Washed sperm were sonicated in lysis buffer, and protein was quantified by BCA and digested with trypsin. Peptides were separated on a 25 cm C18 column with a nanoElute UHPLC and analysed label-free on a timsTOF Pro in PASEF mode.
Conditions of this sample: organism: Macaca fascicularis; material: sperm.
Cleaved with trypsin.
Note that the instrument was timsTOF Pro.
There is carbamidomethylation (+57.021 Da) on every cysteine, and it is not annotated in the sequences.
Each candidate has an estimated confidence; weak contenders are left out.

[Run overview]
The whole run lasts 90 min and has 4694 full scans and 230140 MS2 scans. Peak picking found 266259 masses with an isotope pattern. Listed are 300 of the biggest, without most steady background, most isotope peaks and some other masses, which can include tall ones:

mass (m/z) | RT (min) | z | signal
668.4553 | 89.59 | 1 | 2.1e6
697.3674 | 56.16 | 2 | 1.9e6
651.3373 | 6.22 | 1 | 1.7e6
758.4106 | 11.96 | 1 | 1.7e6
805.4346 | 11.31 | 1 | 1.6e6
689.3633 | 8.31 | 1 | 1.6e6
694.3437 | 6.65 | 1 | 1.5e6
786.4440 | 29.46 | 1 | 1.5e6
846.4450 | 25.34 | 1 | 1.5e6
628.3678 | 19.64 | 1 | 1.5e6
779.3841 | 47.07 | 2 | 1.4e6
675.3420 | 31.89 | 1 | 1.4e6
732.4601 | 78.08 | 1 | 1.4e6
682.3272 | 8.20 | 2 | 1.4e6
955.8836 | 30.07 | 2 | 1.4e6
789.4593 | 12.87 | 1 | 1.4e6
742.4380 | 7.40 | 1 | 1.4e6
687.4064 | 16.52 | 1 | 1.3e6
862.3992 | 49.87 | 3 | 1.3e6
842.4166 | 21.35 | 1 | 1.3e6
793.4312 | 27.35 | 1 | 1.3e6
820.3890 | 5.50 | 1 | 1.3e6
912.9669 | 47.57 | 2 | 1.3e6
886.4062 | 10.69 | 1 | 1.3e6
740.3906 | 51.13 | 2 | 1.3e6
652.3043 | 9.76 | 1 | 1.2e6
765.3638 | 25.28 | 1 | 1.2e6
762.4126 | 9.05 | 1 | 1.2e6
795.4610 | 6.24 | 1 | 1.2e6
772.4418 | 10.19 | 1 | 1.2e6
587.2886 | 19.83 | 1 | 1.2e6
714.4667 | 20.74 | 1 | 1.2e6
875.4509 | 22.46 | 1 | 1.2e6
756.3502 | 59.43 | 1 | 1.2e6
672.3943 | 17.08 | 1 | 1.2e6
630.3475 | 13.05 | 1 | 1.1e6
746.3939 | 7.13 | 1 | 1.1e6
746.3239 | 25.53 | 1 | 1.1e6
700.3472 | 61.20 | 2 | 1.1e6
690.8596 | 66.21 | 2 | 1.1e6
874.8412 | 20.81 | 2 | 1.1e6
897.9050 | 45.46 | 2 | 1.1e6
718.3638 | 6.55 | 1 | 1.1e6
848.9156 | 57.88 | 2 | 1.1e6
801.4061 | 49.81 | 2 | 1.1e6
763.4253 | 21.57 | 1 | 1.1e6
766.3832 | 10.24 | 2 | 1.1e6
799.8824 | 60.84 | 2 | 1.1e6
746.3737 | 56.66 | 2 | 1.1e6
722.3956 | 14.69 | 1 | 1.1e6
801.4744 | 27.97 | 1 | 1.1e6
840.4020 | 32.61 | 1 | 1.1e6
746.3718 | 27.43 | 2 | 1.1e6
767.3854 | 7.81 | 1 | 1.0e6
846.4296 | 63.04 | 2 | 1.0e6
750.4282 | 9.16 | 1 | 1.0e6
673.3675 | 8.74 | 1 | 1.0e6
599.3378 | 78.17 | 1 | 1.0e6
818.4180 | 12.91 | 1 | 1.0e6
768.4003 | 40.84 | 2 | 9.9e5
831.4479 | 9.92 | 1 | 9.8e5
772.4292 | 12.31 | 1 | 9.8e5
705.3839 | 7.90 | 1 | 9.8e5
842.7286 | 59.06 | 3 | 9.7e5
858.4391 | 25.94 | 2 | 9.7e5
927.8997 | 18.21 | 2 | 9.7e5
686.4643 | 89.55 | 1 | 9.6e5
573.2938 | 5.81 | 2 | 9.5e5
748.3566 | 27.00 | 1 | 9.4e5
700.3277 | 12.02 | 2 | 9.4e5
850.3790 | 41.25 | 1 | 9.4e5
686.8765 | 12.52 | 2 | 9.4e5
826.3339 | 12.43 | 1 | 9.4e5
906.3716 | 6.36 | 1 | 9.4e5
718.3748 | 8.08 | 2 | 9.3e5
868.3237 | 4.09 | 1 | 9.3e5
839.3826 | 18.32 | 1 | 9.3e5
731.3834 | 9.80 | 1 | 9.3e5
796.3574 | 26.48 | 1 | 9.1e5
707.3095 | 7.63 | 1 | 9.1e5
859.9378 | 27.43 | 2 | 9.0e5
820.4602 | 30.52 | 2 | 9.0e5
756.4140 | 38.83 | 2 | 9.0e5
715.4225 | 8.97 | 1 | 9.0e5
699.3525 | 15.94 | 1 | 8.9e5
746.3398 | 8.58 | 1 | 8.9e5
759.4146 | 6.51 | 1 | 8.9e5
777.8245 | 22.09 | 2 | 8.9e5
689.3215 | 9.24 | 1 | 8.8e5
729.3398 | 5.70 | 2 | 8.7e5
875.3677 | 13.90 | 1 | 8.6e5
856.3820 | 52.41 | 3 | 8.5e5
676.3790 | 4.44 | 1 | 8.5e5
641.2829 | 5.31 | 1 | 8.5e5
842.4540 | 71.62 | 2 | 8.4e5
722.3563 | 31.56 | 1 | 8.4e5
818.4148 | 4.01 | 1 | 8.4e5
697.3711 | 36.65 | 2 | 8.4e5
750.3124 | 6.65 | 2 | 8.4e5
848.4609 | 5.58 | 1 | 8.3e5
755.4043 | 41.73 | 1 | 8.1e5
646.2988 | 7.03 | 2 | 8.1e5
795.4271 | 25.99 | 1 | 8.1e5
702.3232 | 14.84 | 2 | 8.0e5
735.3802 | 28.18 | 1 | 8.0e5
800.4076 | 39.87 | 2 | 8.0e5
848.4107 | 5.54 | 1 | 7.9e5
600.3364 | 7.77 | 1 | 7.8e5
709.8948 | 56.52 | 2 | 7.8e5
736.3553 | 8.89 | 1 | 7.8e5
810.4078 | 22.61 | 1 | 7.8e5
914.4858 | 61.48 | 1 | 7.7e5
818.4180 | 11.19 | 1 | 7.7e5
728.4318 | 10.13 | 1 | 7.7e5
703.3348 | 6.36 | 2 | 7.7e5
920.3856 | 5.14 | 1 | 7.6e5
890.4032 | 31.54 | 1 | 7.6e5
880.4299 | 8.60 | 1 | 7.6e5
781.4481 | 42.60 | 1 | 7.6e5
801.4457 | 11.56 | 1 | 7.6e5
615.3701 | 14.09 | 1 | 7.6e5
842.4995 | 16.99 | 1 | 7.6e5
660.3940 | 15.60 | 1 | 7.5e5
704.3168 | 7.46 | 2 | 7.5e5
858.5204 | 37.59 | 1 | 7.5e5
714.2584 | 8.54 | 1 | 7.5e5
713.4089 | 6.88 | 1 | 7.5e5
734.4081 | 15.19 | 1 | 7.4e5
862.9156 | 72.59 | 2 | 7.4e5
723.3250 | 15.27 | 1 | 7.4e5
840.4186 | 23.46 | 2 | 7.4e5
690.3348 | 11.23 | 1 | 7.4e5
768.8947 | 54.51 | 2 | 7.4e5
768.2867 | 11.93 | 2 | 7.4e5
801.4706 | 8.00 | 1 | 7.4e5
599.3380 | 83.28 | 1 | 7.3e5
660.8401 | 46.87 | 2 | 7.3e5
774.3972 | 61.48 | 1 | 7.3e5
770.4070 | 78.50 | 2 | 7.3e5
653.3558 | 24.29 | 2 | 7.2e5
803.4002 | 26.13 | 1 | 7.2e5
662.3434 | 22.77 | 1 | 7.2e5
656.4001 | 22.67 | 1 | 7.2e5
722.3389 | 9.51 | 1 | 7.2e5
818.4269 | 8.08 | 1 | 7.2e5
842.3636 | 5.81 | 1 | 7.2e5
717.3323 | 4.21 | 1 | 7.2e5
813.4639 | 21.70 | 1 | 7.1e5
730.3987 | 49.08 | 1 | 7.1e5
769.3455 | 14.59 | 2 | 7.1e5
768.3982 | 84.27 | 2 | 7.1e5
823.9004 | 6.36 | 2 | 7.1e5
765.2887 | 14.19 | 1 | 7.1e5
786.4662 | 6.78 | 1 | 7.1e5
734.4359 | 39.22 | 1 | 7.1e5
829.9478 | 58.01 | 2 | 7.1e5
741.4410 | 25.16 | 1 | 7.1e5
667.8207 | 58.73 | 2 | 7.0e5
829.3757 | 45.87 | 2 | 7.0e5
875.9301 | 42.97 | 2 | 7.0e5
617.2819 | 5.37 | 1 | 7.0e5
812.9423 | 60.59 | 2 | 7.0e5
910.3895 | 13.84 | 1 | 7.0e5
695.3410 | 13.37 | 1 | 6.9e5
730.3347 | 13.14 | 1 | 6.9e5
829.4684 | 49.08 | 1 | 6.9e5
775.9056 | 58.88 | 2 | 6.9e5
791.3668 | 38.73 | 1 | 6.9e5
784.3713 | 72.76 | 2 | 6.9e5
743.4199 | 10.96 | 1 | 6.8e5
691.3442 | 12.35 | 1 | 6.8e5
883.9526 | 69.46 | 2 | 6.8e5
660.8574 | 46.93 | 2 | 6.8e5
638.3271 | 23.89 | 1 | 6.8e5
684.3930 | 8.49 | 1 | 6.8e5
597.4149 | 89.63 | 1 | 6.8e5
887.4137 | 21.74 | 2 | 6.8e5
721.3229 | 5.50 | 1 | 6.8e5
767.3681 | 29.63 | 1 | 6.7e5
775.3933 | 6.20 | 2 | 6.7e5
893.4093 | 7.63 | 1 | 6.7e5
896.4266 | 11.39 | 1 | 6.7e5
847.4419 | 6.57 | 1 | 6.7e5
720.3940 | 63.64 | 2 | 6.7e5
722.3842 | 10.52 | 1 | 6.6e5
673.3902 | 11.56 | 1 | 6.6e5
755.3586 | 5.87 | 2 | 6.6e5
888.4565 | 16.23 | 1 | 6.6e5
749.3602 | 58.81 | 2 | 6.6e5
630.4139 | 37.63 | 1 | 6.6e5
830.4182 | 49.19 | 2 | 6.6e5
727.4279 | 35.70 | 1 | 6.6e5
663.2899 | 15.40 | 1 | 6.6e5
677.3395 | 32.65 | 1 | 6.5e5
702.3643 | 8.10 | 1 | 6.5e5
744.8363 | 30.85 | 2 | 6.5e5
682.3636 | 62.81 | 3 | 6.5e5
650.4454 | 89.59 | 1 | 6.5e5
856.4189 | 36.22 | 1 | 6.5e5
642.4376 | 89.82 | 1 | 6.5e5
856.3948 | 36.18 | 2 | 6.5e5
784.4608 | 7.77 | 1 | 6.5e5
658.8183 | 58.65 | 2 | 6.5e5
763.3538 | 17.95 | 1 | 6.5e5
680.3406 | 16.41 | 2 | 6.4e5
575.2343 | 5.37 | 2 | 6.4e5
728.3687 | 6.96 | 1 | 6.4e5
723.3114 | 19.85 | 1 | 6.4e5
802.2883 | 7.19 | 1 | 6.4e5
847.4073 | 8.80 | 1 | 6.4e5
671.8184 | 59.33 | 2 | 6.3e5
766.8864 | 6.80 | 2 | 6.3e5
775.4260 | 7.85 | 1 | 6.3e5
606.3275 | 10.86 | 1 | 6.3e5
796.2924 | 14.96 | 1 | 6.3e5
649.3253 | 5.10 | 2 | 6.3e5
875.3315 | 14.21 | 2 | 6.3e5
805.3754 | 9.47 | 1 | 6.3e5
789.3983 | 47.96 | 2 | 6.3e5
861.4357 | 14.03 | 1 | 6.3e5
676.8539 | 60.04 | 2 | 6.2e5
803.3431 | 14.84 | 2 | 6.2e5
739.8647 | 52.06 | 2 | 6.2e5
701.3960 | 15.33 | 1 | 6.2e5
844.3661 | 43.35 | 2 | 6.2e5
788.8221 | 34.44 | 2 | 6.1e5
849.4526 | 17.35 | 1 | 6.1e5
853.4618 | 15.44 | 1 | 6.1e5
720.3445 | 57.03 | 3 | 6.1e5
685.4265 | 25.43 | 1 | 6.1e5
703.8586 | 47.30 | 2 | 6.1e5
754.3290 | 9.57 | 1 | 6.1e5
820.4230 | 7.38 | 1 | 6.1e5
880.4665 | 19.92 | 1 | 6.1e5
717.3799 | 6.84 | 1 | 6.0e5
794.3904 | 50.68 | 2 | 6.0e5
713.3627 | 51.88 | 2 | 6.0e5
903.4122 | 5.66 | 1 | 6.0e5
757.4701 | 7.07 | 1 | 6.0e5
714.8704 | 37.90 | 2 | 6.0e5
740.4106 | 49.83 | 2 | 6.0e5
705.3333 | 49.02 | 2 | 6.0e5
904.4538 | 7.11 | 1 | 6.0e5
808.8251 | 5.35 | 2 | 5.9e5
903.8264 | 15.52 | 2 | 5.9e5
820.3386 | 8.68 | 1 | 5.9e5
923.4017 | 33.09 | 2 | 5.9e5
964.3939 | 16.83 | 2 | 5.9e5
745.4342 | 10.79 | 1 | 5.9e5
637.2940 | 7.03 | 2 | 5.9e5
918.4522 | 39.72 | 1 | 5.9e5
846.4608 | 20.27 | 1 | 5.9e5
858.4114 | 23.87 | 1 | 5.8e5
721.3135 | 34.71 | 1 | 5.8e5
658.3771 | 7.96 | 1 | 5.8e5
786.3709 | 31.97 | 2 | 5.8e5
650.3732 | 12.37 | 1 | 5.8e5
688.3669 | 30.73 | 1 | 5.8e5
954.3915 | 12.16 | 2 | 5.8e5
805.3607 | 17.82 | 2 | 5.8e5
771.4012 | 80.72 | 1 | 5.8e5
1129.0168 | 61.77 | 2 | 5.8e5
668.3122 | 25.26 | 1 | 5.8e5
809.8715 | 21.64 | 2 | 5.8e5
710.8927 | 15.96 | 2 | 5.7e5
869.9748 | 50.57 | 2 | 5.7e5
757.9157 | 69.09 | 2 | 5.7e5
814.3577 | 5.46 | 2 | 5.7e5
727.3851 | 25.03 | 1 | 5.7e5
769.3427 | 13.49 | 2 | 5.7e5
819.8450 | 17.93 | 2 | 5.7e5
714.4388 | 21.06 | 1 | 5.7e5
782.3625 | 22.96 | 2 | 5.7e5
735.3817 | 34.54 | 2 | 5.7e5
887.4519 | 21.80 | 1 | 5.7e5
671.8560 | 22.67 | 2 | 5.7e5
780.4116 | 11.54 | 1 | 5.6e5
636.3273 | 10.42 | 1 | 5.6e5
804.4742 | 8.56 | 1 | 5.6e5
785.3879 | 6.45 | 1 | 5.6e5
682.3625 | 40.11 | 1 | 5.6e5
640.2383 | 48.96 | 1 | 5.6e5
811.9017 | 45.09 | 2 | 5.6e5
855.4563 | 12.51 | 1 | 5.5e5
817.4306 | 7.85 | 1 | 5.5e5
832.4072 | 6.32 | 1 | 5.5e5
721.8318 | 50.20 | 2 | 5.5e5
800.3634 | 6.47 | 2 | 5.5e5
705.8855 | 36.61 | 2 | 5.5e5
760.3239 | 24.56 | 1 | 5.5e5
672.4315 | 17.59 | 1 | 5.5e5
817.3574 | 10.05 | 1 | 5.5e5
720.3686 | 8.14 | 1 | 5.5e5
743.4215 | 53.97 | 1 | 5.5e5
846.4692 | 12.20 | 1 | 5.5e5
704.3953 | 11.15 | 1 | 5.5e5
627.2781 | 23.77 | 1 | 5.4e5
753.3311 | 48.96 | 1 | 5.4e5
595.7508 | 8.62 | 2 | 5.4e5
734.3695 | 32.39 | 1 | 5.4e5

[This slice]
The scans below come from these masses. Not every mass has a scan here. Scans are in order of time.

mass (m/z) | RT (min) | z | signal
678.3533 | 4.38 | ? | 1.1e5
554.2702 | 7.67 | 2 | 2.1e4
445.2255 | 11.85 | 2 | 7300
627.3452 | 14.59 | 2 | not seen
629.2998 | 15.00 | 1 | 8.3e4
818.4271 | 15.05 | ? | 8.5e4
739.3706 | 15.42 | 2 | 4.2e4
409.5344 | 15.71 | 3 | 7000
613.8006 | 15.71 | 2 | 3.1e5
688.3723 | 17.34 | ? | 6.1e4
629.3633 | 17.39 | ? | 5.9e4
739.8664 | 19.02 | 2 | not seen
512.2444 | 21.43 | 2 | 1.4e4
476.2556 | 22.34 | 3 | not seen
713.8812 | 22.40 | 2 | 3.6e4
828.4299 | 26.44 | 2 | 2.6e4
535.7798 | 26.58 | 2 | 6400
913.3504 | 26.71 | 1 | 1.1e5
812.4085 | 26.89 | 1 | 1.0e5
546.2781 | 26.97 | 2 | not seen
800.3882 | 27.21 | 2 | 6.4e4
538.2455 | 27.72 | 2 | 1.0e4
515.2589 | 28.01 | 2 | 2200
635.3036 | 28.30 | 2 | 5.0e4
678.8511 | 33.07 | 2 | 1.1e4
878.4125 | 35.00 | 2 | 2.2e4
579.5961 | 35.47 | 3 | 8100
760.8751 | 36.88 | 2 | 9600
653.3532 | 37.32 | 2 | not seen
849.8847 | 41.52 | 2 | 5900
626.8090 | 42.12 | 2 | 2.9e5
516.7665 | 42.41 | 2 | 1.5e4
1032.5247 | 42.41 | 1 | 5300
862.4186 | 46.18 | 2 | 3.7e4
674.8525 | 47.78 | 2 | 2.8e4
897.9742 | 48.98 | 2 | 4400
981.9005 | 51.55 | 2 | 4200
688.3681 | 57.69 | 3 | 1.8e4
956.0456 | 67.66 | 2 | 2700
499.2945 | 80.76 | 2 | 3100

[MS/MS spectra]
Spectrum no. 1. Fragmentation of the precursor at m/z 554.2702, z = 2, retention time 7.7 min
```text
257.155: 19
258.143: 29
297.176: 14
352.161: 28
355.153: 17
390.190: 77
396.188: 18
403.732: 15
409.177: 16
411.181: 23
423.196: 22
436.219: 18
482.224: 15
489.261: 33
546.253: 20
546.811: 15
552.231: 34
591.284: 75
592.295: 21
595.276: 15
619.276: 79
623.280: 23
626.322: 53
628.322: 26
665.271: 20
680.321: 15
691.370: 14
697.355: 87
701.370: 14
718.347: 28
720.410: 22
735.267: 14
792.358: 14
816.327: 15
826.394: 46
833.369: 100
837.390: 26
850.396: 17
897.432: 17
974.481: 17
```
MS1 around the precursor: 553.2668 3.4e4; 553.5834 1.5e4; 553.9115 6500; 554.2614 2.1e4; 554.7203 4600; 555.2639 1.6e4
Peaks accounted for:
ion	m/z
b(8)	833.37
y(6)	697.36
b(6)	619.28
y(3)	390.19
a(6)	591.28
y(5)	626.32
y(7)	826.39
y(4)	489.26
y(2)-NH3	258.14
b(7)	718.35
b(4)	411.18
int. AHVD	423.20
y(8)	897.43
int. AEAH	409.18
b(5)	482.22
Likeliest peptide: [Glu->pyro-Glu]-EVAEAHVDQK
Match confidence: 0.75
Other candidates: nothing close

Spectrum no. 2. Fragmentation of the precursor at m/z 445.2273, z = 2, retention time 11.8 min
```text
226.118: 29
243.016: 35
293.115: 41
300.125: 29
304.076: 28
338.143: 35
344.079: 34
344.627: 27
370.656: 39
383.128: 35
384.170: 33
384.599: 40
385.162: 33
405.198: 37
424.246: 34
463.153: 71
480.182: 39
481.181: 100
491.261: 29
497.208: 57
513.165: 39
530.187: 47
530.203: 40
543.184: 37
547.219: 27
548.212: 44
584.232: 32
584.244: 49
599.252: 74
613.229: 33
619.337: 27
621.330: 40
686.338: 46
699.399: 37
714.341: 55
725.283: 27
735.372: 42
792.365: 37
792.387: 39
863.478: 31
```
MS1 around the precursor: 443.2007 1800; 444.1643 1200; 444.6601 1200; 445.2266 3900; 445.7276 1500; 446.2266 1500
Peaks accounted for:
ion	m/z
b(5)	497.21
y(6)	735.37
y(5)	621.33
b(5)-NH3	480.18
y(7)	792.39
Likeliest peptide: PGNNNFVK
Match confidence: 0.80
Other candidates: nothing close

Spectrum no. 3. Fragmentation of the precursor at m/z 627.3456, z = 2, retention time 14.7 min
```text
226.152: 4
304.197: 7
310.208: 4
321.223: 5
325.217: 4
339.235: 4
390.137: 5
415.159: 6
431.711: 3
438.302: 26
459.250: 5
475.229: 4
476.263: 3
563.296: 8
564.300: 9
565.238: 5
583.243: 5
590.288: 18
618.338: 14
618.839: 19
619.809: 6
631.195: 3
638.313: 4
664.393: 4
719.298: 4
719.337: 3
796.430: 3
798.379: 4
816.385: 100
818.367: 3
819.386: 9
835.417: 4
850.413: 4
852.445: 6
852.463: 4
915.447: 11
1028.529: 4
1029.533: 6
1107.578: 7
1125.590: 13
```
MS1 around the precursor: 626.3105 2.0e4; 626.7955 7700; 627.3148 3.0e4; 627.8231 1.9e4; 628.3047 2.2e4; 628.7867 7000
Peaks accounted for:
ion	m/z
y(8)	816.39
b(4)	438.30
p-NH3 2+	618.84
y(6)	590.29
p-H2O 2+	618.34
y(11)	1125.59
y(9)	915.45
y(11) 2+	563.30
b(11)	1107.58
int. PEMG	415.16
b(3)-H2O	321.22
y(5)	459.25
b(8)-NH3	835.42
y(8)-H2O	798.38
b(2)	226.15
y(10)	1028.53
int. PLV	310.21
b(6)	664.39
b(3)	339.24
b(8)	852.46
y(7)	719.34
Likeliest peptide: KPLVPEMGPASK
Match confidence: 0.99
Other candidates: nothing close

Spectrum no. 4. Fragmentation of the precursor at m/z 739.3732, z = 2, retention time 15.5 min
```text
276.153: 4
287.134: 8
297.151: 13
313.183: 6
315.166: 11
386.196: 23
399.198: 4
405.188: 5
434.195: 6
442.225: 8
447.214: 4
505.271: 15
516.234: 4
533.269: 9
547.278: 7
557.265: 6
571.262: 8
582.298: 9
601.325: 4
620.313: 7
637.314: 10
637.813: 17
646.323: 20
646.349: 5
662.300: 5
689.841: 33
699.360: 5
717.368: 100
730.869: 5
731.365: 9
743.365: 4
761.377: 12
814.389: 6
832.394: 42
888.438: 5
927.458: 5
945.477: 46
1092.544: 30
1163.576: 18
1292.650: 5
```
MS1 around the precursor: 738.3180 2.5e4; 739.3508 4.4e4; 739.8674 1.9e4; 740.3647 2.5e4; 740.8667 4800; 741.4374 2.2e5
Peaks accounted for:
ion	m/z
y(6)	717.37
b(9)	945.48
y(7)	832.39
y(12) 2+	689.84
y(9)	1092.54
b(4)	386.20
y(11) 2+	646.32
y(10)	1163.58
y(11)-NH3 2+	637.81
a(5)	505.27
b(3)-H2O	297.15
b(7)	761.38
b(3)	315.17
y(11)-H2O 2+	637.31
b(5)	533.27
y(10) 2+	582.30
p-NH3 2+ iso1	731.37
int. SQA	287.13
int. PSKEE	571.26
int. PSKE	442.23
y(5)	620.31
int. PSK	313.18
int. SQAF	434.20
y(7)-H2O	814.39
p-NH3 2+	730.87
y(6)-H2O	699.36
b(9)-H2O	927.46
y(3)	405.19
b(6)	646.35
b(5)-NH3	516.23
b(7)-H2O	743.37
y(2)	276.15
Likeliest peptide: VSQAFLDPSKEEK
Match confidence: 0.99
Other candidates: nothing close

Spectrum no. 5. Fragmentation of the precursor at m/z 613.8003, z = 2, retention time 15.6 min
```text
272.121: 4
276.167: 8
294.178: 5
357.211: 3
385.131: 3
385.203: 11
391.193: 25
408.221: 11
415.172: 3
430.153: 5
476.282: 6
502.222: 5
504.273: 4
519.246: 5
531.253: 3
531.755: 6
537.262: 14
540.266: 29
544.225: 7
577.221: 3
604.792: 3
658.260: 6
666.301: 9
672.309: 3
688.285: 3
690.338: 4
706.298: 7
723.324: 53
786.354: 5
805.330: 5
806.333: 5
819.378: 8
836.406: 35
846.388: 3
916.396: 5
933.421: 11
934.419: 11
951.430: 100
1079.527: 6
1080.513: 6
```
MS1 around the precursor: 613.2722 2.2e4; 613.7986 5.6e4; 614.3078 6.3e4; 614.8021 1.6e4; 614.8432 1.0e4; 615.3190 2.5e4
Peaks accounted for:
ion	m/z
y(8)	951.43
y(6)	723.32
y(7)	836.41
y(9) 2+	540.27
b(3)	391.19
y(4)	537.26
b(8) iso1	934.42
y(3)	408.22
b(8)	933.42
y(5)	666.30
b(2)	276.17
b(7)	819.38
y(6)-NH3	706.30
y(9)	1079.53
y(9)-NH3 2+	531.76
a(4)	476.28
int. GEEN	430.15
b(8)-NH3	916.40
y(2)	294.18
y(4)-H2O	519.25
b(6)	690.34
b(4)	504.27
p-H2O 2+	604.79
int. KDL	357.21
Likeliest peptide: FKDLGEENFK
Match confidence: 0.99
Other candidates: nothing close

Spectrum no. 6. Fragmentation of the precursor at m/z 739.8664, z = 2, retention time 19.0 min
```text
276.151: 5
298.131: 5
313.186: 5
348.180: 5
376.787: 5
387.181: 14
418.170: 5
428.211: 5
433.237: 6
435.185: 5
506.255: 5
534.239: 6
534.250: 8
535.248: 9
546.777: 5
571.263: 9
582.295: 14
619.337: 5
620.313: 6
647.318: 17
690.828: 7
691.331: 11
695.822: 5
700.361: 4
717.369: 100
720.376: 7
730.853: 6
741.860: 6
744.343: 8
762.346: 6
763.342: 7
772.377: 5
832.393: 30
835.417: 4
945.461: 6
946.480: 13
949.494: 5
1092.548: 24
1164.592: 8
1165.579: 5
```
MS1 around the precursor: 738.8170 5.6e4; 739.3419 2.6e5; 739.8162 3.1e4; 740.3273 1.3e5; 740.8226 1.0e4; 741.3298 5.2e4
Relative to scan 4, this peptide measures about 0.99 Da heavier. Shared peaks include that scan's y(2), y(5), y(6), y(7), y(9) and y(10) 2+. Shifted by that mass: scan 4's b(4) to 387.18, b(5) to 534.25, b(7) to 762.35.
Peaks accounted for:
ion	m/z
y(6)	717.37
y(7)	832.39
y(9)	1092.55
b(4)	387.18
y(10) 2+	582.30
int. PSKEE	571.26
b(5)	534.25
b(7)-H2O	744.34
y(5)	620.31
b(7)	762.35
y(8)	945.46
p-H2O 2+	730.85
int. DPSK	428.21
int. SQ[Deamidated]AF	435.19
b(3)-H2O	298.13
y(9) 2+	546.78
y(2)	276.15
a(5)	506.26
Likeliest peptide: VSQ[Deamidated]AFLDPSKEEK
Match confidence: 0.95
Other candidates: nothing close

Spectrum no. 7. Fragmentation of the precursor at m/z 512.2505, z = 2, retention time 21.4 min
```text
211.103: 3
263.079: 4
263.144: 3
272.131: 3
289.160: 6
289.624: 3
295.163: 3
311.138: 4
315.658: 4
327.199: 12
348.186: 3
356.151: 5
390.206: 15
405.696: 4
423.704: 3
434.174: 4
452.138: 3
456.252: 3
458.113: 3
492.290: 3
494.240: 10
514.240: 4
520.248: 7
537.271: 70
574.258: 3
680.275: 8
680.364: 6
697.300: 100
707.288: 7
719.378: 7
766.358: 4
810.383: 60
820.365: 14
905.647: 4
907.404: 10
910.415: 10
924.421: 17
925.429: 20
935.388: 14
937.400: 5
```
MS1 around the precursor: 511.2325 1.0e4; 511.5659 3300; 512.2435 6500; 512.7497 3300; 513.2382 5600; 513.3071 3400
Peaks accounted for:
ion	m/z
y(5)	697.30
y(4)	537.27
y(6)	810.38
y(7)	924.42
y(3)	390.21
b(3)	327.20
y(7)-NH3	907.40
y(5)-NH3	680.28
y(4)-NH3	520.25
y(2)	289.16
y(6) 2+	405.70
y(2)-NH3	272.13
Likeliest peptide: VNLCFTNR
Match confidence: 0.99
Other candidates: nothing close

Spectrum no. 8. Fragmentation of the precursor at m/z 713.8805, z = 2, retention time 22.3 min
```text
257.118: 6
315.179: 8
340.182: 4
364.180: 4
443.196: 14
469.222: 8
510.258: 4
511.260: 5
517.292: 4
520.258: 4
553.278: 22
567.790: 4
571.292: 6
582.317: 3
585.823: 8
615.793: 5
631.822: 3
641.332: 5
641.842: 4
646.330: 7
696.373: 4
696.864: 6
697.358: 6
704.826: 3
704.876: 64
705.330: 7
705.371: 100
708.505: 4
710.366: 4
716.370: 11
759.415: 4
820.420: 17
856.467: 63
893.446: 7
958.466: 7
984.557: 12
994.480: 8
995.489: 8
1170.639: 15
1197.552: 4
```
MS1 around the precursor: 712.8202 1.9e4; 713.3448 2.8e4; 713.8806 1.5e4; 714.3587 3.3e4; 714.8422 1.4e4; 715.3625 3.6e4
Peaks accounted for:
ion	m/z
p-NH3 2+	705.37
p-H2O 2+	704.88
y(7)	856.47
b(4)-H2O	553.28
y(9)	1170.64
b(3)	443.20
y(8)	984.56
y(9) 2+	585.82
int. PIEE	469.22
int. WK	315.18
b(7)-NH3	893.45
y(5)	646.33
b(4)	571.29
b(2)	257.12
y(10)-NH3 2+	641.33
int. PIE	340.18
y(6)	759.42
int. PIEELQ	710.37
y(4)	517.29
b(8) 2+	520.26
b(9)-H2O 2+	567.79
b(10)-H2O 2+	631.82
Likeliest peptide: QQWKPIEELQK
Match confidence: 0.99
Other candidates: nothing close

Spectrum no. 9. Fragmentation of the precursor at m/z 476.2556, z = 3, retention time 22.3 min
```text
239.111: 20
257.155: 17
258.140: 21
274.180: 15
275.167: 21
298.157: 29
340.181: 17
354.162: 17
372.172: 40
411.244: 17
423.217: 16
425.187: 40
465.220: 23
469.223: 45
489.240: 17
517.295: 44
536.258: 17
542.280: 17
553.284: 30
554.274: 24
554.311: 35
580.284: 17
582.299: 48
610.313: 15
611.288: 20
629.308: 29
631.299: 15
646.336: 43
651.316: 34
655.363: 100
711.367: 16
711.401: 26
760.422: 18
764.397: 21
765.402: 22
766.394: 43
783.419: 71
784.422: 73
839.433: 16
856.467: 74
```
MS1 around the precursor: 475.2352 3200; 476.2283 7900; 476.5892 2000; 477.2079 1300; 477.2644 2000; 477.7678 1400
Same neutral mass as scan 8, in a different charge state and at about the same time. Shared peaks include scan 8's y(4), y(5) and y(7).
Peaks accounted for:
ion	m/z
y(7)	856.47
y(4)	517.30
y(5)	646.34
b(3)-H2O	425.19
b(5)-NH3	651.32
b(4)-H2O	553.28
y(5)-NH3	629.31
b(4)-NH3	554.27
y(2)-NH3	258.14
y(2)	275.17
b(6)-NH3	764.40
b(2)-H2O	239.11
Likeliest peptide: QQWKPIEELQK
Match confidence: 0.80
Other candidates: nothing close

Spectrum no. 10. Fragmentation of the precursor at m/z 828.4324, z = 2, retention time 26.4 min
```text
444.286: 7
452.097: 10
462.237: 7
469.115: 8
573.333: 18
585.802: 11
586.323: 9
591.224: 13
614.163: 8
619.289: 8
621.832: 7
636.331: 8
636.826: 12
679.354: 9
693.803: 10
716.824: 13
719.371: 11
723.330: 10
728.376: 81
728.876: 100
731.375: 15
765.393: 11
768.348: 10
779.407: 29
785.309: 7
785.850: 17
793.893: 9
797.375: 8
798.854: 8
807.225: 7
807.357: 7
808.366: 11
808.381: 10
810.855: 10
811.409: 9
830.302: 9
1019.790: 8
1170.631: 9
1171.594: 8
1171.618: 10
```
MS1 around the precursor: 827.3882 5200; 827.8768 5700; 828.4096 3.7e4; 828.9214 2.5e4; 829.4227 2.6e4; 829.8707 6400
Peaks accounted for:
ion	m/z
y(13) 2+ iso1	728.88
y(13) 2+	728.38
y(5)	573.33
y(10) 2+	585.80
y(13)-H2O 2+	719.37
y(10)	1170.63
y(11) 2+	636.33
y(4)	444.29
Likeliest peptide: VTPSTPYSLHEVAVR
Match confidence: 0.90
Other candidates: nothing close

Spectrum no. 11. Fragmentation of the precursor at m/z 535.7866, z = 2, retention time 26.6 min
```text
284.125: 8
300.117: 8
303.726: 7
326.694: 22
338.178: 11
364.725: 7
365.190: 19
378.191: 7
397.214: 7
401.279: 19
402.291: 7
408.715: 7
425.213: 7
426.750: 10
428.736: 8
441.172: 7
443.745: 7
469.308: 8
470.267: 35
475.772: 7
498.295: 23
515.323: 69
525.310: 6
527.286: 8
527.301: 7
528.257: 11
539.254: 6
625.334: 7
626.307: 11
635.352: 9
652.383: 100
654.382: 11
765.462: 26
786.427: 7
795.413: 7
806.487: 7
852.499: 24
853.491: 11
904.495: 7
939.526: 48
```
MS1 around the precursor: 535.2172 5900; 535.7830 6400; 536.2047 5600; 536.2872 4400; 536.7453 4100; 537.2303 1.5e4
Peaks accounted for:
ion	m/z
y(5)	652.38
y(4)	515.32
y(8)	939.53
y(8) 2+	470.27
y(6)	765.46
y(7)	852.50
y(4)-NH3	498.30
y(5) 2+	326.69
y(3)	401.28
int. LHN	365.19
int. SLH	338.18
y(7) 2+	426.75
y(5)-NH3	635.35
int. SSLH	425.21
Likeliest peptide: MSSLHNIIR
Match confidence: 0.99
Other candidates: nothing close

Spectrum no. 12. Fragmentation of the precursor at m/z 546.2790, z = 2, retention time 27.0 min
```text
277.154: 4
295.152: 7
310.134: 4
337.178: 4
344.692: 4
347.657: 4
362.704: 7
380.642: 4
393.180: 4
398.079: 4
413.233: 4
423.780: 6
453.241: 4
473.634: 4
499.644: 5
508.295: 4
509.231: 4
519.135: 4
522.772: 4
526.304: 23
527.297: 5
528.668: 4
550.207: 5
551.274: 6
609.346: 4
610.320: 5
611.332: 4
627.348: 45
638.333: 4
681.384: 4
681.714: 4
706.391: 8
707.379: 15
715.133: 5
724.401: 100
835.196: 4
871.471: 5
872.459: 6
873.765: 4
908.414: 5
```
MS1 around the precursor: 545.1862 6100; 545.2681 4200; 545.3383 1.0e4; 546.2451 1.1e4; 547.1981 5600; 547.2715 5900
Peaks accounted for:
ion	m/z
y(6)	724.40
y(5)	627.35
y(4)	526.30
y(6)-NH3	707.38
y(6)-H2O	706.39
y(2)-NH3	295.15
y(6) 2+	362.70
y(5)-NH3	610.32
y(7)	871.47
y(5)-H2O	609.35
int. YFPT	509.23
y(4)-H2O	508.30
int. PTTI	413.23
int. TTIH	453.24
Likeliest peptide: GYFPTTIHR
Match confidence: 0.99
Other candidates: nothing close

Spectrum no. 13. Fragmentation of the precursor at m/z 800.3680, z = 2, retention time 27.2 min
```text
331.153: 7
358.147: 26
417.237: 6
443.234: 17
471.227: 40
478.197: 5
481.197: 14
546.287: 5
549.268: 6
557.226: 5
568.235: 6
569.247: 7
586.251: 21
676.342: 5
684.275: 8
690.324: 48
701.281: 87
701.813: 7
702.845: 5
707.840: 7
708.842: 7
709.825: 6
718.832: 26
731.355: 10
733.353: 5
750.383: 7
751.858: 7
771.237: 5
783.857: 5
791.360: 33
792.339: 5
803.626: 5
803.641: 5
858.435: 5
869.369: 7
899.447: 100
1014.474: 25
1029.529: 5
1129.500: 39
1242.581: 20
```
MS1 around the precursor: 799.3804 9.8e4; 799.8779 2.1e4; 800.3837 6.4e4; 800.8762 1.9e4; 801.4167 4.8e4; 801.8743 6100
Peaks accounted for:
ion	m/z
y(8)	899.45
b(6)	701.28
b(4)	471.23
y(10)	1129.50
p-H2O 2+	791.36
y(9)	1014.47
b(5)	586.25
a(4)	443.23
Likeliest peptide: HIGYDDSAKGFDFK
Match confidence: 0.60
Other candidates: nothing close

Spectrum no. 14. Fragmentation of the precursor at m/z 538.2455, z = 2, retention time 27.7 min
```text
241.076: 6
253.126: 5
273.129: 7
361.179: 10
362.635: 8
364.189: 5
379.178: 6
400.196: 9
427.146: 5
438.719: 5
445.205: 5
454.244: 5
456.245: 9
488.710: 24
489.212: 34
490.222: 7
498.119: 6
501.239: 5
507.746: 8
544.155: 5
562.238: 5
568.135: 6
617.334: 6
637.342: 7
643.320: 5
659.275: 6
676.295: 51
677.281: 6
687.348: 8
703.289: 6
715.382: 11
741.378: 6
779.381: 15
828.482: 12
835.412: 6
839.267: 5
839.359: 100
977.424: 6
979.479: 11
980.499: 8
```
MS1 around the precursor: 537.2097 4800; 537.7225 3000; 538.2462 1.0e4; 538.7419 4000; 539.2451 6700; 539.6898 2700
Peaks accounted for:
ion	m/z
y(6)	839.36
y(5)	676.30
y(7) 2+	488.71
y(3)	361.18
b(3)	400.20
y(4)	490.22
y(5)-NH3	659.28
Likeliest peptide: VHYWEEGR
Match confidence: 0.99
Other candidates: nothing close

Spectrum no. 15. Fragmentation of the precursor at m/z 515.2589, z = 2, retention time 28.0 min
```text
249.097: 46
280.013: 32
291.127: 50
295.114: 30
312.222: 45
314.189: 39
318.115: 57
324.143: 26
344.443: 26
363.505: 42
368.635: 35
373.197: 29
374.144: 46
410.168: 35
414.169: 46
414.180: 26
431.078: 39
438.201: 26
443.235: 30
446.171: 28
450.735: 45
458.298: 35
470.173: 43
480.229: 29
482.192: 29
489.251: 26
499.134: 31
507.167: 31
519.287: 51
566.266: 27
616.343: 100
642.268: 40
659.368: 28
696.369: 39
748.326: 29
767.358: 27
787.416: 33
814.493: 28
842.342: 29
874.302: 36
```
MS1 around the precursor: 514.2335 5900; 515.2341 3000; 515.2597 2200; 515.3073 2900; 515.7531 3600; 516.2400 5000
Peaks accounted for:
ion	m/z
y(5)	616.34
y(4)	519.29
b(2)-H2O	249.10
y(7) 2+	450.74
b(5)	642.27
b(3)	414.18
int. FPML	489.25
Likeliest peptide: EHFPMLQK
Match confidence: 0.95
Other candidates: nothing close

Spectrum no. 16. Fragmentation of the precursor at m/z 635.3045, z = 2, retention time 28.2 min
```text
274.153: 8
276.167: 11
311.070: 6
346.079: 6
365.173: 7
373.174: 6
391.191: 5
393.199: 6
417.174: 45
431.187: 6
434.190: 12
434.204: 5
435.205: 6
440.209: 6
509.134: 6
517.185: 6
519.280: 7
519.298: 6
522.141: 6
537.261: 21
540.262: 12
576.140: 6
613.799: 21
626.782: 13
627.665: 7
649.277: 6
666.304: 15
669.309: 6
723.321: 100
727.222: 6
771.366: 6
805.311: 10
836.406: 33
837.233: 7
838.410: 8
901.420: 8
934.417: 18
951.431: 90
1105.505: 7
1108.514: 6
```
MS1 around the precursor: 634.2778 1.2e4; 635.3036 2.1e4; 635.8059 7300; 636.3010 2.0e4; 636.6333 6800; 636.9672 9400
Against scan 5, this peptide measures about 43.01 Da heavier. Recurring here: that scan's y(4), y(5), y(6), y(7) and y(8). Moved by the same mass: scan 5's b(3) to 434.20.
Peaks accounted for:
ion	m/z
y(6)	723.32
y(8)	951.43
b(3)-NH3	417.17
y(7)	836.41
y(4)	537.26
y(5)	666.30
p-NH3 2+	626.78
y(2)-H2O	276.17
y(9)-NH3	1105.51
y(5)-NH3	649.28
y(3)-NH3	391.19
b(3)	434.20
Likeliest peptide: FK[Carbamyl]DLGEENFK
Match confidence: 0.60
Other candidates: [Carbamyl]-FKDLGEENFK (confidence 0.30)
These differ only in where the modification sits.

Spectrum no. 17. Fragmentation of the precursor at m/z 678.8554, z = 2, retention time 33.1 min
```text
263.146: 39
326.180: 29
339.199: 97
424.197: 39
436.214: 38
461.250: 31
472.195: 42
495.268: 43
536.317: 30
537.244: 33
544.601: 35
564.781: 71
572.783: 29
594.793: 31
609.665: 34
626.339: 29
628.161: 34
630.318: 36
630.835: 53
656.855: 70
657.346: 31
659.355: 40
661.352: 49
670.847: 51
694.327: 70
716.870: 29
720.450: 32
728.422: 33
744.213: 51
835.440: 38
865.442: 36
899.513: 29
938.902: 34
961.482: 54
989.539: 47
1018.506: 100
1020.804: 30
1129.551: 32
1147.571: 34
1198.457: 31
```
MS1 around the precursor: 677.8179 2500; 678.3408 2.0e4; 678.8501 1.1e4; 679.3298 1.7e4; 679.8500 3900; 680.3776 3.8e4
Peaks accounted for:
ion	m/z
y(10)	1018.51
b(3)	339.20
y(11)-H2O 2+	564.78
y(6)	694.33
y(9)	961.48
y(11)-NH3	1129.55
Likeliest peptide: PLQGPGLTTTESR
Match confidence: 0.60
Other candidates: nothing close

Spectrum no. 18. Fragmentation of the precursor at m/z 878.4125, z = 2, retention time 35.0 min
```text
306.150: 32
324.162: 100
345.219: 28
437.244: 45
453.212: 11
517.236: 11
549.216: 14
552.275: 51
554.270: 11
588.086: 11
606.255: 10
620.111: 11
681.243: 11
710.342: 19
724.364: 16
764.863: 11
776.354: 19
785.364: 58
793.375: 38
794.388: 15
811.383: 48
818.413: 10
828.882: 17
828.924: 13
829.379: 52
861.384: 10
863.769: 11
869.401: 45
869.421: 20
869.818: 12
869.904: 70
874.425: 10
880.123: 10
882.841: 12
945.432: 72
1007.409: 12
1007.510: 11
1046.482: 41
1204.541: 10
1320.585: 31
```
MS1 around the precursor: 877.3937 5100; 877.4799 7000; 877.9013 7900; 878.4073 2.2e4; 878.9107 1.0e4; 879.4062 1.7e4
Peaks accounted for:
ion	m/z
y(7)	945.43
p-NH3 2+	869.90
b(7)	811.38
p-H2O 2+	869.40
y(8)	1046.48
b(7)-H2O	793.38
b(6)	710.34
b(9)	1007.51
Likeliest peptide: MEGRVHTVPCPMWR
Match confidence: 0.60
Other candidates: nothing close

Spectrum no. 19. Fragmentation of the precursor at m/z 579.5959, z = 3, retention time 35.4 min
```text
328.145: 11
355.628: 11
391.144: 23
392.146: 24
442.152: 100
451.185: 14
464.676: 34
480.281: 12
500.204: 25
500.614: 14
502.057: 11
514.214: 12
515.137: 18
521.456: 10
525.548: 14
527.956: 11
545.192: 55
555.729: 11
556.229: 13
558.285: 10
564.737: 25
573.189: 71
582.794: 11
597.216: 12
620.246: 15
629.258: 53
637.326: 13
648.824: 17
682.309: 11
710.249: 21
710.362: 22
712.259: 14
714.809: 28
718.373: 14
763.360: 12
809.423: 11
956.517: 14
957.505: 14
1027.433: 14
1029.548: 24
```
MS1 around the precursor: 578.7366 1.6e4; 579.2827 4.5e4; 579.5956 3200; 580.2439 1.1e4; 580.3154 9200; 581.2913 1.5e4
Peaks accounted for:
ion	m/z
b(4)	442.15
b(5)	573.19
b(11) 2+	629.26
b(8) 2+	464.68
b(10) 2+	564.74
b(7) 2+	391.14
y(6)	710.36
b(6)	710.25
b(11)-H2O 2+	620.25
y(8)	956.52
b(9)	1027.43
b(10)-NH3 2+	556.23
y(4)	480.28
b(9) 2+	514.21
b(6) 2+	355.63
y(7)	809.42
b(10)-H2O 2+	555.73
y(10) 2+	582.79
Likeliest peptide: QS[Dehydrated]EDMHAFVTEVAYK
Match confidence: 0.30
Other candidates: QSED[Dehydrated]MHAFVTEVAYK (confidence 0.30); QSE[Dehydrated]DMHAFVTEVAYK (confidence 0.25)
These differ only in where the modification sits.

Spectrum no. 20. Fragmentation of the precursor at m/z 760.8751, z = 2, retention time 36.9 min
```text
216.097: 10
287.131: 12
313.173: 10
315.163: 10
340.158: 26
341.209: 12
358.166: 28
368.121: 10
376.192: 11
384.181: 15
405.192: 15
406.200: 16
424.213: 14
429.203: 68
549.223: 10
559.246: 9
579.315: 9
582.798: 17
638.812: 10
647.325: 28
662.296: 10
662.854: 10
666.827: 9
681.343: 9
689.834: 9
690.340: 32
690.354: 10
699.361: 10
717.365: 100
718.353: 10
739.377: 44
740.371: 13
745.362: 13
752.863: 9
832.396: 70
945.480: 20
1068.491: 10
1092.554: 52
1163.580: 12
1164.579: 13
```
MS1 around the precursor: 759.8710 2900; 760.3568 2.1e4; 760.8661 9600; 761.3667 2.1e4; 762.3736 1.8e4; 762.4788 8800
Compared with scan 4, the neutral mass is about 43.00 Da heavier. Recurring here: that scan's y(3), y(6), y(7), y(9), y(10) and y(12) 2+. Shifted by that mass: that scan's b(3) to 358.17, b(4) to 429.20.
Peaks accounted for:
ion	m/z
y(6)	717.37
y(7)	832.40
b(4)	429.20
y(9)	1092.55
b(3)	358.17
b(3)-H2O	340.16
y(8)	945.48
y(3)	405.19
y(10) iso1	1164.58
int. SQA	287.13
y(10)	1163.58
y(6)-H2O	699.36
b(5)-NH3	559.25
y(12) 2+	689.83
Likeliest peptide: [Carbamyl]-VSQAFLDPSKEEK
Match confidence: 0.90
Other candidates: nothing close

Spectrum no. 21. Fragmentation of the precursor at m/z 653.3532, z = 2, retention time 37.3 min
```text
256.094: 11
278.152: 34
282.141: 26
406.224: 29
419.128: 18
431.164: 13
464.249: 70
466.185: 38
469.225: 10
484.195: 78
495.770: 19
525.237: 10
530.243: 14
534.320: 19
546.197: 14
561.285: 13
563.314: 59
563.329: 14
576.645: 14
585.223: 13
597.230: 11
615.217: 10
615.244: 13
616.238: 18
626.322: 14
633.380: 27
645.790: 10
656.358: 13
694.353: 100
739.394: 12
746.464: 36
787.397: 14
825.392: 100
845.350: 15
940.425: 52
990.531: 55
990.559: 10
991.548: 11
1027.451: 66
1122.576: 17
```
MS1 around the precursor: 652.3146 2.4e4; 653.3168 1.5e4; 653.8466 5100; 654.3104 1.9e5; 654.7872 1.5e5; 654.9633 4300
Peaks accounted for:
ion	m/z
y(7)	746.46
y(4)	406.22
y(6)	633.38
y(9) 2+	495.77
y(5)	534.32
y(10) 2+	561.29
y(9)	990.56
Likeliest peptide: ALMDEIVKATSK
Match confidence: 0.90
Other candidates: nothing close

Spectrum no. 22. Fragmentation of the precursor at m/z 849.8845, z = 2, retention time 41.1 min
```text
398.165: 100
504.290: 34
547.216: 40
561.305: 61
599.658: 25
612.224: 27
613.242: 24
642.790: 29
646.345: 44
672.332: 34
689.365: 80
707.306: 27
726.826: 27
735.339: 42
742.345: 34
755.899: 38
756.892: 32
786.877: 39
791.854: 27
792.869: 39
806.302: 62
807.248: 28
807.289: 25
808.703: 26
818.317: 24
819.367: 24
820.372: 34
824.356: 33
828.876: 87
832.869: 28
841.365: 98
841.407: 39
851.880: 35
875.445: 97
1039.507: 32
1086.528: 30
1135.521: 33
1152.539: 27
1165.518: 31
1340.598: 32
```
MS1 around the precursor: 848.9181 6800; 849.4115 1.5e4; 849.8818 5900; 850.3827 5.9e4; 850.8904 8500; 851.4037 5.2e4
Peaks accounted for:
ion	m/z
b(4)-H2O	398.17
p-NH3 2+	841.37
y(6)	875.45
y(5)	689.37
b(7)-H2O	806.30
y(4)	561.31
b(5)	547.22
y(5)-NH3	672.33
y(3)	504.29
y(8)-NH3	1135.52
y(10)	1340.60
y(8)	1152.54
b(7)-NH3	807.29
Likeliest peptide: ETQGMNYWQGWK[Carbamyl]K
Match confidence: 0.80
Other candidates: ETQGMNYWQGWKK[Carbamyl] (confidence 0.10)
These differ only in where the modification sits.

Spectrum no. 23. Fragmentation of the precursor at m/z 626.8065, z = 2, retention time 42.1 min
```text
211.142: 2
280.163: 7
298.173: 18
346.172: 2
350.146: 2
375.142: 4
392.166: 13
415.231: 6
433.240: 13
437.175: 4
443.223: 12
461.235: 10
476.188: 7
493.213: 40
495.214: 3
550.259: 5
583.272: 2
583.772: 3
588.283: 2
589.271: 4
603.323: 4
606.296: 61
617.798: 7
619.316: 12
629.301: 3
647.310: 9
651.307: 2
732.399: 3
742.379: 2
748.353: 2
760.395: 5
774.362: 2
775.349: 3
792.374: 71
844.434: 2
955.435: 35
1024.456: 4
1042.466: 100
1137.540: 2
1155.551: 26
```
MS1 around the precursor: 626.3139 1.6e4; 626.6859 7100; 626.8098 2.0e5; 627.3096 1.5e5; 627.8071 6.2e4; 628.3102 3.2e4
Peaks accounted for:
ion	m/z
y(8)	1042.47
y(6)	792.37
y(5)	606.30
y(4)	493.21
y(7)	955.44
y(9)	1155.55
b(3)	298.17
y(3)	392.17
a(4)	433.24
a(5)	619.32
b(4)-H2O	443.22
b(4)	461.24
b(5)	647.31
y(4)-NH3	476.19
b(3)-H2O	280.16
p-H2O 2+	617.80
b(6)	760.40
int. LSYW	550.26
y(8)-H2O	1024.46
y(5)-NH3	589.27
int. SYW	437.18
y(3)-NH3	375.14
b(5)-H2O	629.30
a(6)	732.40
y(6)-NH3	775.35
b(2)	211.14
int. YW	350.15
y(9)-H2O	1137.54
y(5)-H2O	588.28
y(6)-H2O	774.36
b(6)-H2O	742.38
Likeliest peptide: PLSYWLTGCR
Match confidence: 0.99
Other candidates: nothing close

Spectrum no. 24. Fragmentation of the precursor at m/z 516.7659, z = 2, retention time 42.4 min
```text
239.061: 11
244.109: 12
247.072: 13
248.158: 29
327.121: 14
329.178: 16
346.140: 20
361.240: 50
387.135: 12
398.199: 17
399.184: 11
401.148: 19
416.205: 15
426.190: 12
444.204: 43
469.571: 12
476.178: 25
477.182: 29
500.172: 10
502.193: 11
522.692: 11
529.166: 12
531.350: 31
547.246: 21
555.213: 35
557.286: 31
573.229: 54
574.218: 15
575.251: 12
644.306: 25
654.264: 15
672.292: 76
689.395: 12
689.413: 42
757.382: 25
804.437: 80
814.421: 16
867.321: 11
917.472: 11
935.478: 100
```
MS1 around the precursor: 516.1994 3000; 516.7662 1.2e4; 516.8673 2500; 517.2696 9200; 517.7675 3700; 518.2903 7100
Peaks accounted for:
ion	m/z
y(9)	935.48
y(8)	804.44
b(7)	672.29
b(6)	573.23
y(3)	361.24
y(7)	689.41
b(6)-H2O	555.21
y(5)	531.35
y(2)	248.16
a(7)	644.31
b(4)	401.15
int. GTAV	329.18
int. MD	247.07
y(9)-H2O	917.47
b(5)	502.19
Likeliest peptide: PMDGTAVITK
Match confidence: 0.99
Other candidates: nothing close

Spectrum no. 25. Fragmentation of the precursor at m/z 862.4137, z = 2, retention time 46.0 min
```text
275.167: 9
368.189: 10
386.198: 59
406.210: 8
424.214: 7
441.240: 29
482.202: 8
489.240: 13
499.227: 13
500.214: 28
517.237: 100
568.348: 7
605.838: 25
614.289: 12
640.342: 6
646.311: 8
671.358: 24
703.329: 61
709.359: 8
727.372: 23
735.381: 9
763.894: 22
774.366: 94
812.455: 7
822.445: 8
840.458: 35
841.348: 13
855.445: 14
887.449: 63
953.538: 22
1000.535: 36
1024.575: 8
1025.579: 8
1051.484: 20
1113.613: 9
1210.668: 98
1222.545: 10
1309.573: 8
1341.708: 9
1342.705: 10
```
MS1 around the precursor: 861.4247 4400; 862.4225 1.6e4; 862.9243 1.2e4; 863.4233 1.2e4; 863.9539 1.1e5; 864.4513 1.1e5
Peaks accounted for:
ion	m/z
y(9)-H2O 2+	517.24
y(13)-NH3 2+	703.33
y(9)	1051.48
y(7)	841.35
y(11)	1222.55
y(12)	1309.57
Likeliest peptide: TLSLSGNPISEAEDYK
Match confidence: 0.90
Other candidates: nothing close

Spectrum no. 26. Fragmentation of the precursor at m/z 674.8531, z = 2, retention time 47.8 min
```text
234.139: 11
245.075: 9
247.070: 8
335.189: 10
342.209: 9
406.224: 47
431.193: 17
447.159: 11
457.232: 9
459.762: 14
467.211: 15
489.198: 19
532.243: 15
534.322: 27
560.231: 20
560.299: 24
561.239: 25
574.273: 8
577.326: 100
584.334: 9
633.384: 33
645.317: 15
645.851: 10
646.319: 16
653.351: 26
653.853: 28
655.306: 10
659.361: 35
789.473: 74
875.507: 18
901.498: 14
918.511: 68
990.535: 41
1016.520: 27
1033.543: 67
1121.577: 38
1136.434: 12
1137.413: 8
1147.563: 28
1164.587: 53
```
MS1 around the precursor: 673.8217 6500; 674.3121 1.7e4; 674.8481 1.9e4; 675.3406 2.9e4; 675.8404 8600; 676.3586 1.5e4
Against scan 21, this peptide measures about 43.00 Da heavier. Shared peaks include that scan's y(4). Shifted by that mass: scan 21's y(5) to 577.33, y(7) to 789.47, y(9) to 1033.54.
Peaks accounted for:
ion	m/z
y(5)	577.33
y(7)	789.47
y(8)	918.51
y(9)	1033.54
y(10)	1164.59
y(4)	406.22
y(6)-NH3	659.36
y(10)-NH3	1147.56
y(9)-NH3	1016.52
y(5)-NH3	560.30
b(5)	560.23
int. LMDE	489.20
b(4)	431.19
y(8) 2+	459.76
y(8)-NH3	901.50
y(2)	234.14
b(6)-H2O	655.31
y(3)	335.19
int. DE	245.08
int. VK[Carbamyl]A	342.21
y(10)-NH3 2+	574.27
int. MD	247.07
Likeliest peptide: ALMDEIVK[Carbamyl]ATSK
Match confidence: 0.90
Other candidates: nothing close

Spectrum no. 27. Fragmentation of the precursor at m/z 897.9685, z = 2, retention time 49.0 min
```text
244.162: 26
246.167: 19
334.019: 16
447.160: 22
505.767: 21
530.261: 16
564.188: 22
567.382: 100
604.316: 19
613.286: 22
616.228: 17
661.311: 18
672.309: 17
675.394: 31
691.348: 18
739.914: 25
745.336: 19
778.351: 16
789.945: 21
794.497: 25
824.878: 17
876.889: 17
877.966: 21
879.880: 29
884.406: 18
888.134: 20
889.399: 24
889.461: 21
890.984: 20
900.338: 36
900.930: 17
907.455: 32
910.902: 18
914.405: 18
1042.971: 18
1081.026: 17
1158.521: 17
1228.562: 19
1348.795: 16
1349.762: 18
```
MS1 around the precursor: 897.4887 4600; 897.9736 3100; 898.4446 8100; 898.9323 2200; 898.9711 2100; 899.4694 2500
Peaks accounted for:
ion	m/z
y(5)	567.38
y(2)	244.16
y(7)	794.50
y(14) 2+	789.95
p-NH3 2+	889.46
b(11)	1228.56
y(12)	1348.80
Likeliest peptide: SETEPLSEQNIPIIPK
Match confidence: 0.90
Other candidates: nothing close

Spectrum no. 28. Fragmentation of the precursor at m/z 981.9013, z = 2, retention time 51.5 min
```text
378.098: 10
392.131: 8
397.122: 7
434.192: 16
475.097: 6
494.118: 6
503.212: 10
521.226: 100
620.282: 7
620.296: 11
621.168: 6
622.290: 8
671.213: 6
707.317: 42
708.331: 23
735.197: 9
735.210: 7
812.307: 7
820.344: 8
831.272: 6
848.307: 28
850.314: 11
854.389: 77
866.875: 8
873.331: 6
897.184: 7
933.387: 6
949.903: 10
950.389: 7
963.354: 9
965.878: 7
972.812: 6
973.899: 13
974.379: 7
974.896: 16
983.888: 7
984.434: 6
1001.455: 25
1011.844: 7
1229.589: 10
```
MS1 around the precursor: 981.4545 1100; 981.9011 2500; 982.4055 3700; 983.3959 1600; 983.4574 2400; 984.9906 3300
Peaks accounted for:
ion	m/z
y(5)	521.23
y(8)	854.39
y(7)	707.32
b(7)	848.31
y(9)	1001.46
y(4)	434.19
y(6)	620.30
y(5)-H2O	503.21
b(3)	378.10
p-CH4SO 2+	949.90
y(15) 2+	866.88
b(6)	735.21
b(7)-NH3	831.27
b(5)	621.17
y(9)-NH3	984.43
Likeliest peptide: DDM[Oxidation]DQNLNFFSVSSDGR
Match confidence: 0.99
Other candidates: nothing close

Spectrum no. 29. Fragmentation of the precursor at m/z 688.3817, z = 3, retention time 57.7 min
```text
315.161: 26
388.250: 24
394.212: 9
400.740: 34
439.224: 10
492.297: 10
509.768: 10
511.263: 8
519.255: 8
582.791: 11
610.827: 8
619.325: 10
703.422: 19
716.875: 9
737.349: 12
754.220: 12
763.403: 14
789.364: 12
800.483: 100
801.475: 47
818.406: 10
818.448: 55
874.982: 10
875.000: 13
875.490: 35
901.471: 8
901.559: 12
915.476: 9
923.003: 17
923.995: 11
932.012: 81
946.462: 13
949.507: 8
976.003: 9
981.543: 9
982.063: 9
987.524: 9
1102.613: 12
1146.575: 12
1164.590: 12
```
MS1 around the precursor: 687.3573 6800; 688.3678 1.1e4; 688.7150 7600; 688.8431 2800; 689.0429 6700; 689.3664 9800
Peaks accounted for:
ion	m/z
y(8)	800.48
y(18) 2+	932.01
y(16) 2+	818.45
y(8) 2+	400.74
b(3)	315.16
y(4)	388.25
y(7)	703.42
y(18)-H2O 2+	923.00
y(17) 2+	875.00
b(11)-H2O	1146.58
b(11)	1164.59
b(11) 2+	582.79
y(19) 2+	981.54
Likeliest peptide: TVNLGLNHLDSVPTTLGALK
Match confidence: 0.90
Other candidates: nothing close

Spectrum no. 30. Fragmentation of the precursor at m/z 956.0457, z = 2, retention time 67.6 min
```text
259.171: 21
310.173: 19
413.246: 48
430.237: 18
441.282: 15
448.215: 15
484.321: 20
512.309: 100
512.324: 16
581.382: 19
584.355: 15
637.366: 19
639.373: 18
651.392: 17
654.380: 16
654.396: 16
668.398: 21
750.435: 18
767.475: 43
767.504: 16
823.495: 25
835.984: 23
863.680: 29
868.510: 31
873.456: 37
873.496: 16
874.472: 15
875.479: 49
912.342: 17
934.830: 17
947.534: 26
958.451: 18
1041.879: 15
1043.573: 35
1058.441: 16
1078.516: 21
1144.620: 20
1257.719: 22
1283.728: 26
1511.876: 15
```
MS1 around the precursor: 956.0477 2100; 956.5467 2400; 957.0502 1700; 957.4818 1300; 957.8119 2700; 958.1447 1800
Peaks accounted for:
ion	m/z
b(4)	413.25
b(8)	767.48
y(10)	1043.57
b(9)	868.51
p-NH3 2+	947.53
y(12)	1257.72
a(5)	484.32
y(11)	1144.62
b(7)-NH3	637.37
b(7)	654.40
b(5)	512.32
y(8)	873.50
Likeliest peptide: VAAK[Carbamyl]VAALTGLPFVTAPNK
Match confidence: 0.35
Other candidates: nothing close

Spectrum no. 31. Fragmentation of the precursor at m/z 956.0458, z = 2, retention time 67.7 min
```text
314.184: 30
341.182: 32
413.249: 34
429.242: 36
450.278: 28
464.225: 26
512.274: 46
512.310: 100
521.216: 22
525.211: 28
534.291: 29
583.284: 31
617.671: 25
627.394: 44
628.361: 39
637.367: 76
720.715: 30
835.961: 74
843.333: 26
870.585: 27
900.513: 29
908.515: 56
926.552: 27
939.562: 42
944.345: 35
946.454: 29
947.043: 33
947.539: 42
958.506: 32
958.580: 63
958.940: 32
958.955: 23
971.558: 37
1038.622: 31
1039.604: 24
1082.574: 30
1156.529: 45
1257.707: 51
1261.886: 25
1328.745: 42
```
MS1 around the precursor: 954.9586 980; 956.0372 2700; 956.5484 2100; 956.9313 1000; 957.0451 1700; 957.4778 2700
Peaks accounted for:
ion	m/z
b(5)	512.31
b(7)-NH3	637.37
b(10)-NH3	908.52
y(12)	1257.71
y(5)-H2O	512.27
p-NH3 2+	947.54
y(13)	1328.75
y(4)	429.24
b(4)	413.25
p-H2O 2+	947.04
y(3)-NH3	341.18
b(11)	1038.62
Likeliest peptide: VAAK[Carbamyl]VAALTGLPFVTAPNK
Match confidence: 0.25
Other candidates: nothing close

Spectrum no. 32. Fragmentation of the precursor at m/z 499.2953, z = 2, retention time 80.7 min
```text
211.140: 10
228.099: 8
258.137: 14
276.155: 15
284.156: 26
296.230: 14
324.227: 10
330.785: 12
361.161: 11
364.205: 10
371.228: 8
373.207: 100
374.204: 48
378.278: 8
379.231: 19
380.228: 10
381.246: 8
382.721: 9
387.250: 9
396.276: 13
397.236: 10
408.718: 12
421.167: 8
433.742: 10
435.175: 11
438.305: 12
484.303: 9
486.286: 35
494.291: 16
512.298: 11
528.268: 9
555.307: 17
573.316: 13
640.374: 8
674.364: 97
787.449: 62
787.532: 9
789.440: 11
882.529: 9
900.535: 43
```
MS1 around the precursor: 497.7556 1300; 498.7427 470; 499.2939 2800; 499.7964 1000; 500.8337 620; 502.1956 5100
Peaks accounted for:
ion	m/z
y(3)	373.21
y(6)	674.36
y(7)	787.45
y(8)	900.54
y(4)	486.29
y(5)-H2O	555.31
b(5)-H2O	494.29
y(2)	276.16
y(2)-H2O	258.14
a(3)	296.23
y(5)	573.32
b(5)	512.30
b(2)	211.14
b(3)	324.23
y(8)-H2O	882.53
Likeliest peptide: PLLTSLPEK
Match confidence: 0.99
Other candidates: nothing close

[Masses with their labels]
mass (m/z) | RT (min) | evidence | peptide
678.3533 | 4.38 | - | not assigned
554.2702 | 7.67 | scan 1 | [Glu->pyro-Glu]-EVAEAHVDQK (uncertain)
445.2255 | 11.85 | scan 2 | PGNNNFVK (uncertain)
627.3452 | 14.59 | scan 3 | KPLVPEMGPASK
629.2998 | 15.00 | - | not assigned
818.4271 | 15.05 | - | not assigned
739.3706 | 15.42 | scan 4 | VSQAFLDPSKEEK
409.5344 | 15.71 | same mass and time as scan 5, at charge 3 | FKDLGEENFK
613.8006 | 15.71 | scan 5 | FKDLGEENFK
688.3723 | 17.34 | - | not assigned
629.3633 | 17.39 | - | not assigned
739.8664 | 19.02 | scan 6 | VSQ[Deamidated]AFLDPSKEEK
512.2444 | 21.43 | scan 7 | VNLCFTNR
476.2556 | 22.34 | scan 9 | QQWKPIEELQK (uncertain)
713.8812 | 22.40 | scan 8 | QQWKPIEELQK
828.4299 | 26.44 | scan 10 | VTPSTPYSLHEVAVR
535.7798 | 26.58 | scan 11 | MSSLHNIIR
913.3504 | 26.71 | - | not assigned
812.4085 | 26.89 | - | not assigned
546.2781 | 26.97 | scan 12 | GYFPTTIHR
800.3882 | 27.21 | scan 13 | HIGYDDSAKGFDFK (uncertain)
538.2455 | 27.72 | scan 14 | VHYWEEGR
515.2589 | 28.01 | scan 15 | EHFPMLQK
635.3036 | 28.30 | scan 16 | FK[Carbamyl]DLGEENFK (site uncertain)
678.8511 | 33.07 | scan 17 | PLQGPGLTTTESR (uncertain)
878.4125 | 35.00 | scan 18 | MEGRVHTVPCPMWR (uncertain)
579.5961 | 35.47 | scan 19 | QS[Dehydrated]EDMHAFVTEVAYK (site uncertain)
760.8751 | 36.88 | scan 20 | [Carbamyl]-VSQAFLDPSKEEK
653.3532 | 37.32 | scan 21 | ALMDEIVKATSK
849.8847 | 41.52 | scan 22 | ETQGMNYWQGWK[Carbamyl]K (site uncertain)
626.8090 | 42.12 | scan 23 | PLSYWLTGCR
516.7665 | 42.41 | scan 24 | PMDGTAVITK
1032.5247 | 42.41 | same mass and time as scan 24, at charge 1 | PMDGTAVITK
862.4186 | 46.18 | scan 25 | TLSLSGNPISEAEDYK
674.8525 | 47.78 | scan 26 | ALMDEIVK[Carbamyl]ATSK
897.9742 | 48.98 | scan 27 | SETEPLSEQNIPIIPK
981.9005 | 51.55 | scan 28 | DDM[Oxidation]DQNLNFFSVSSDGR
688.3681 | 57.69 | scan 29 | TVNLGLNHLDSVPTTLGALK
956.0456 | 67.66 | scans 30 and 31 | VAAK[Carbamyl]VAALTGLPFVTAPNK (only a guess)
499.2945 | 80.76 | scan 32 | PLLTSLPEK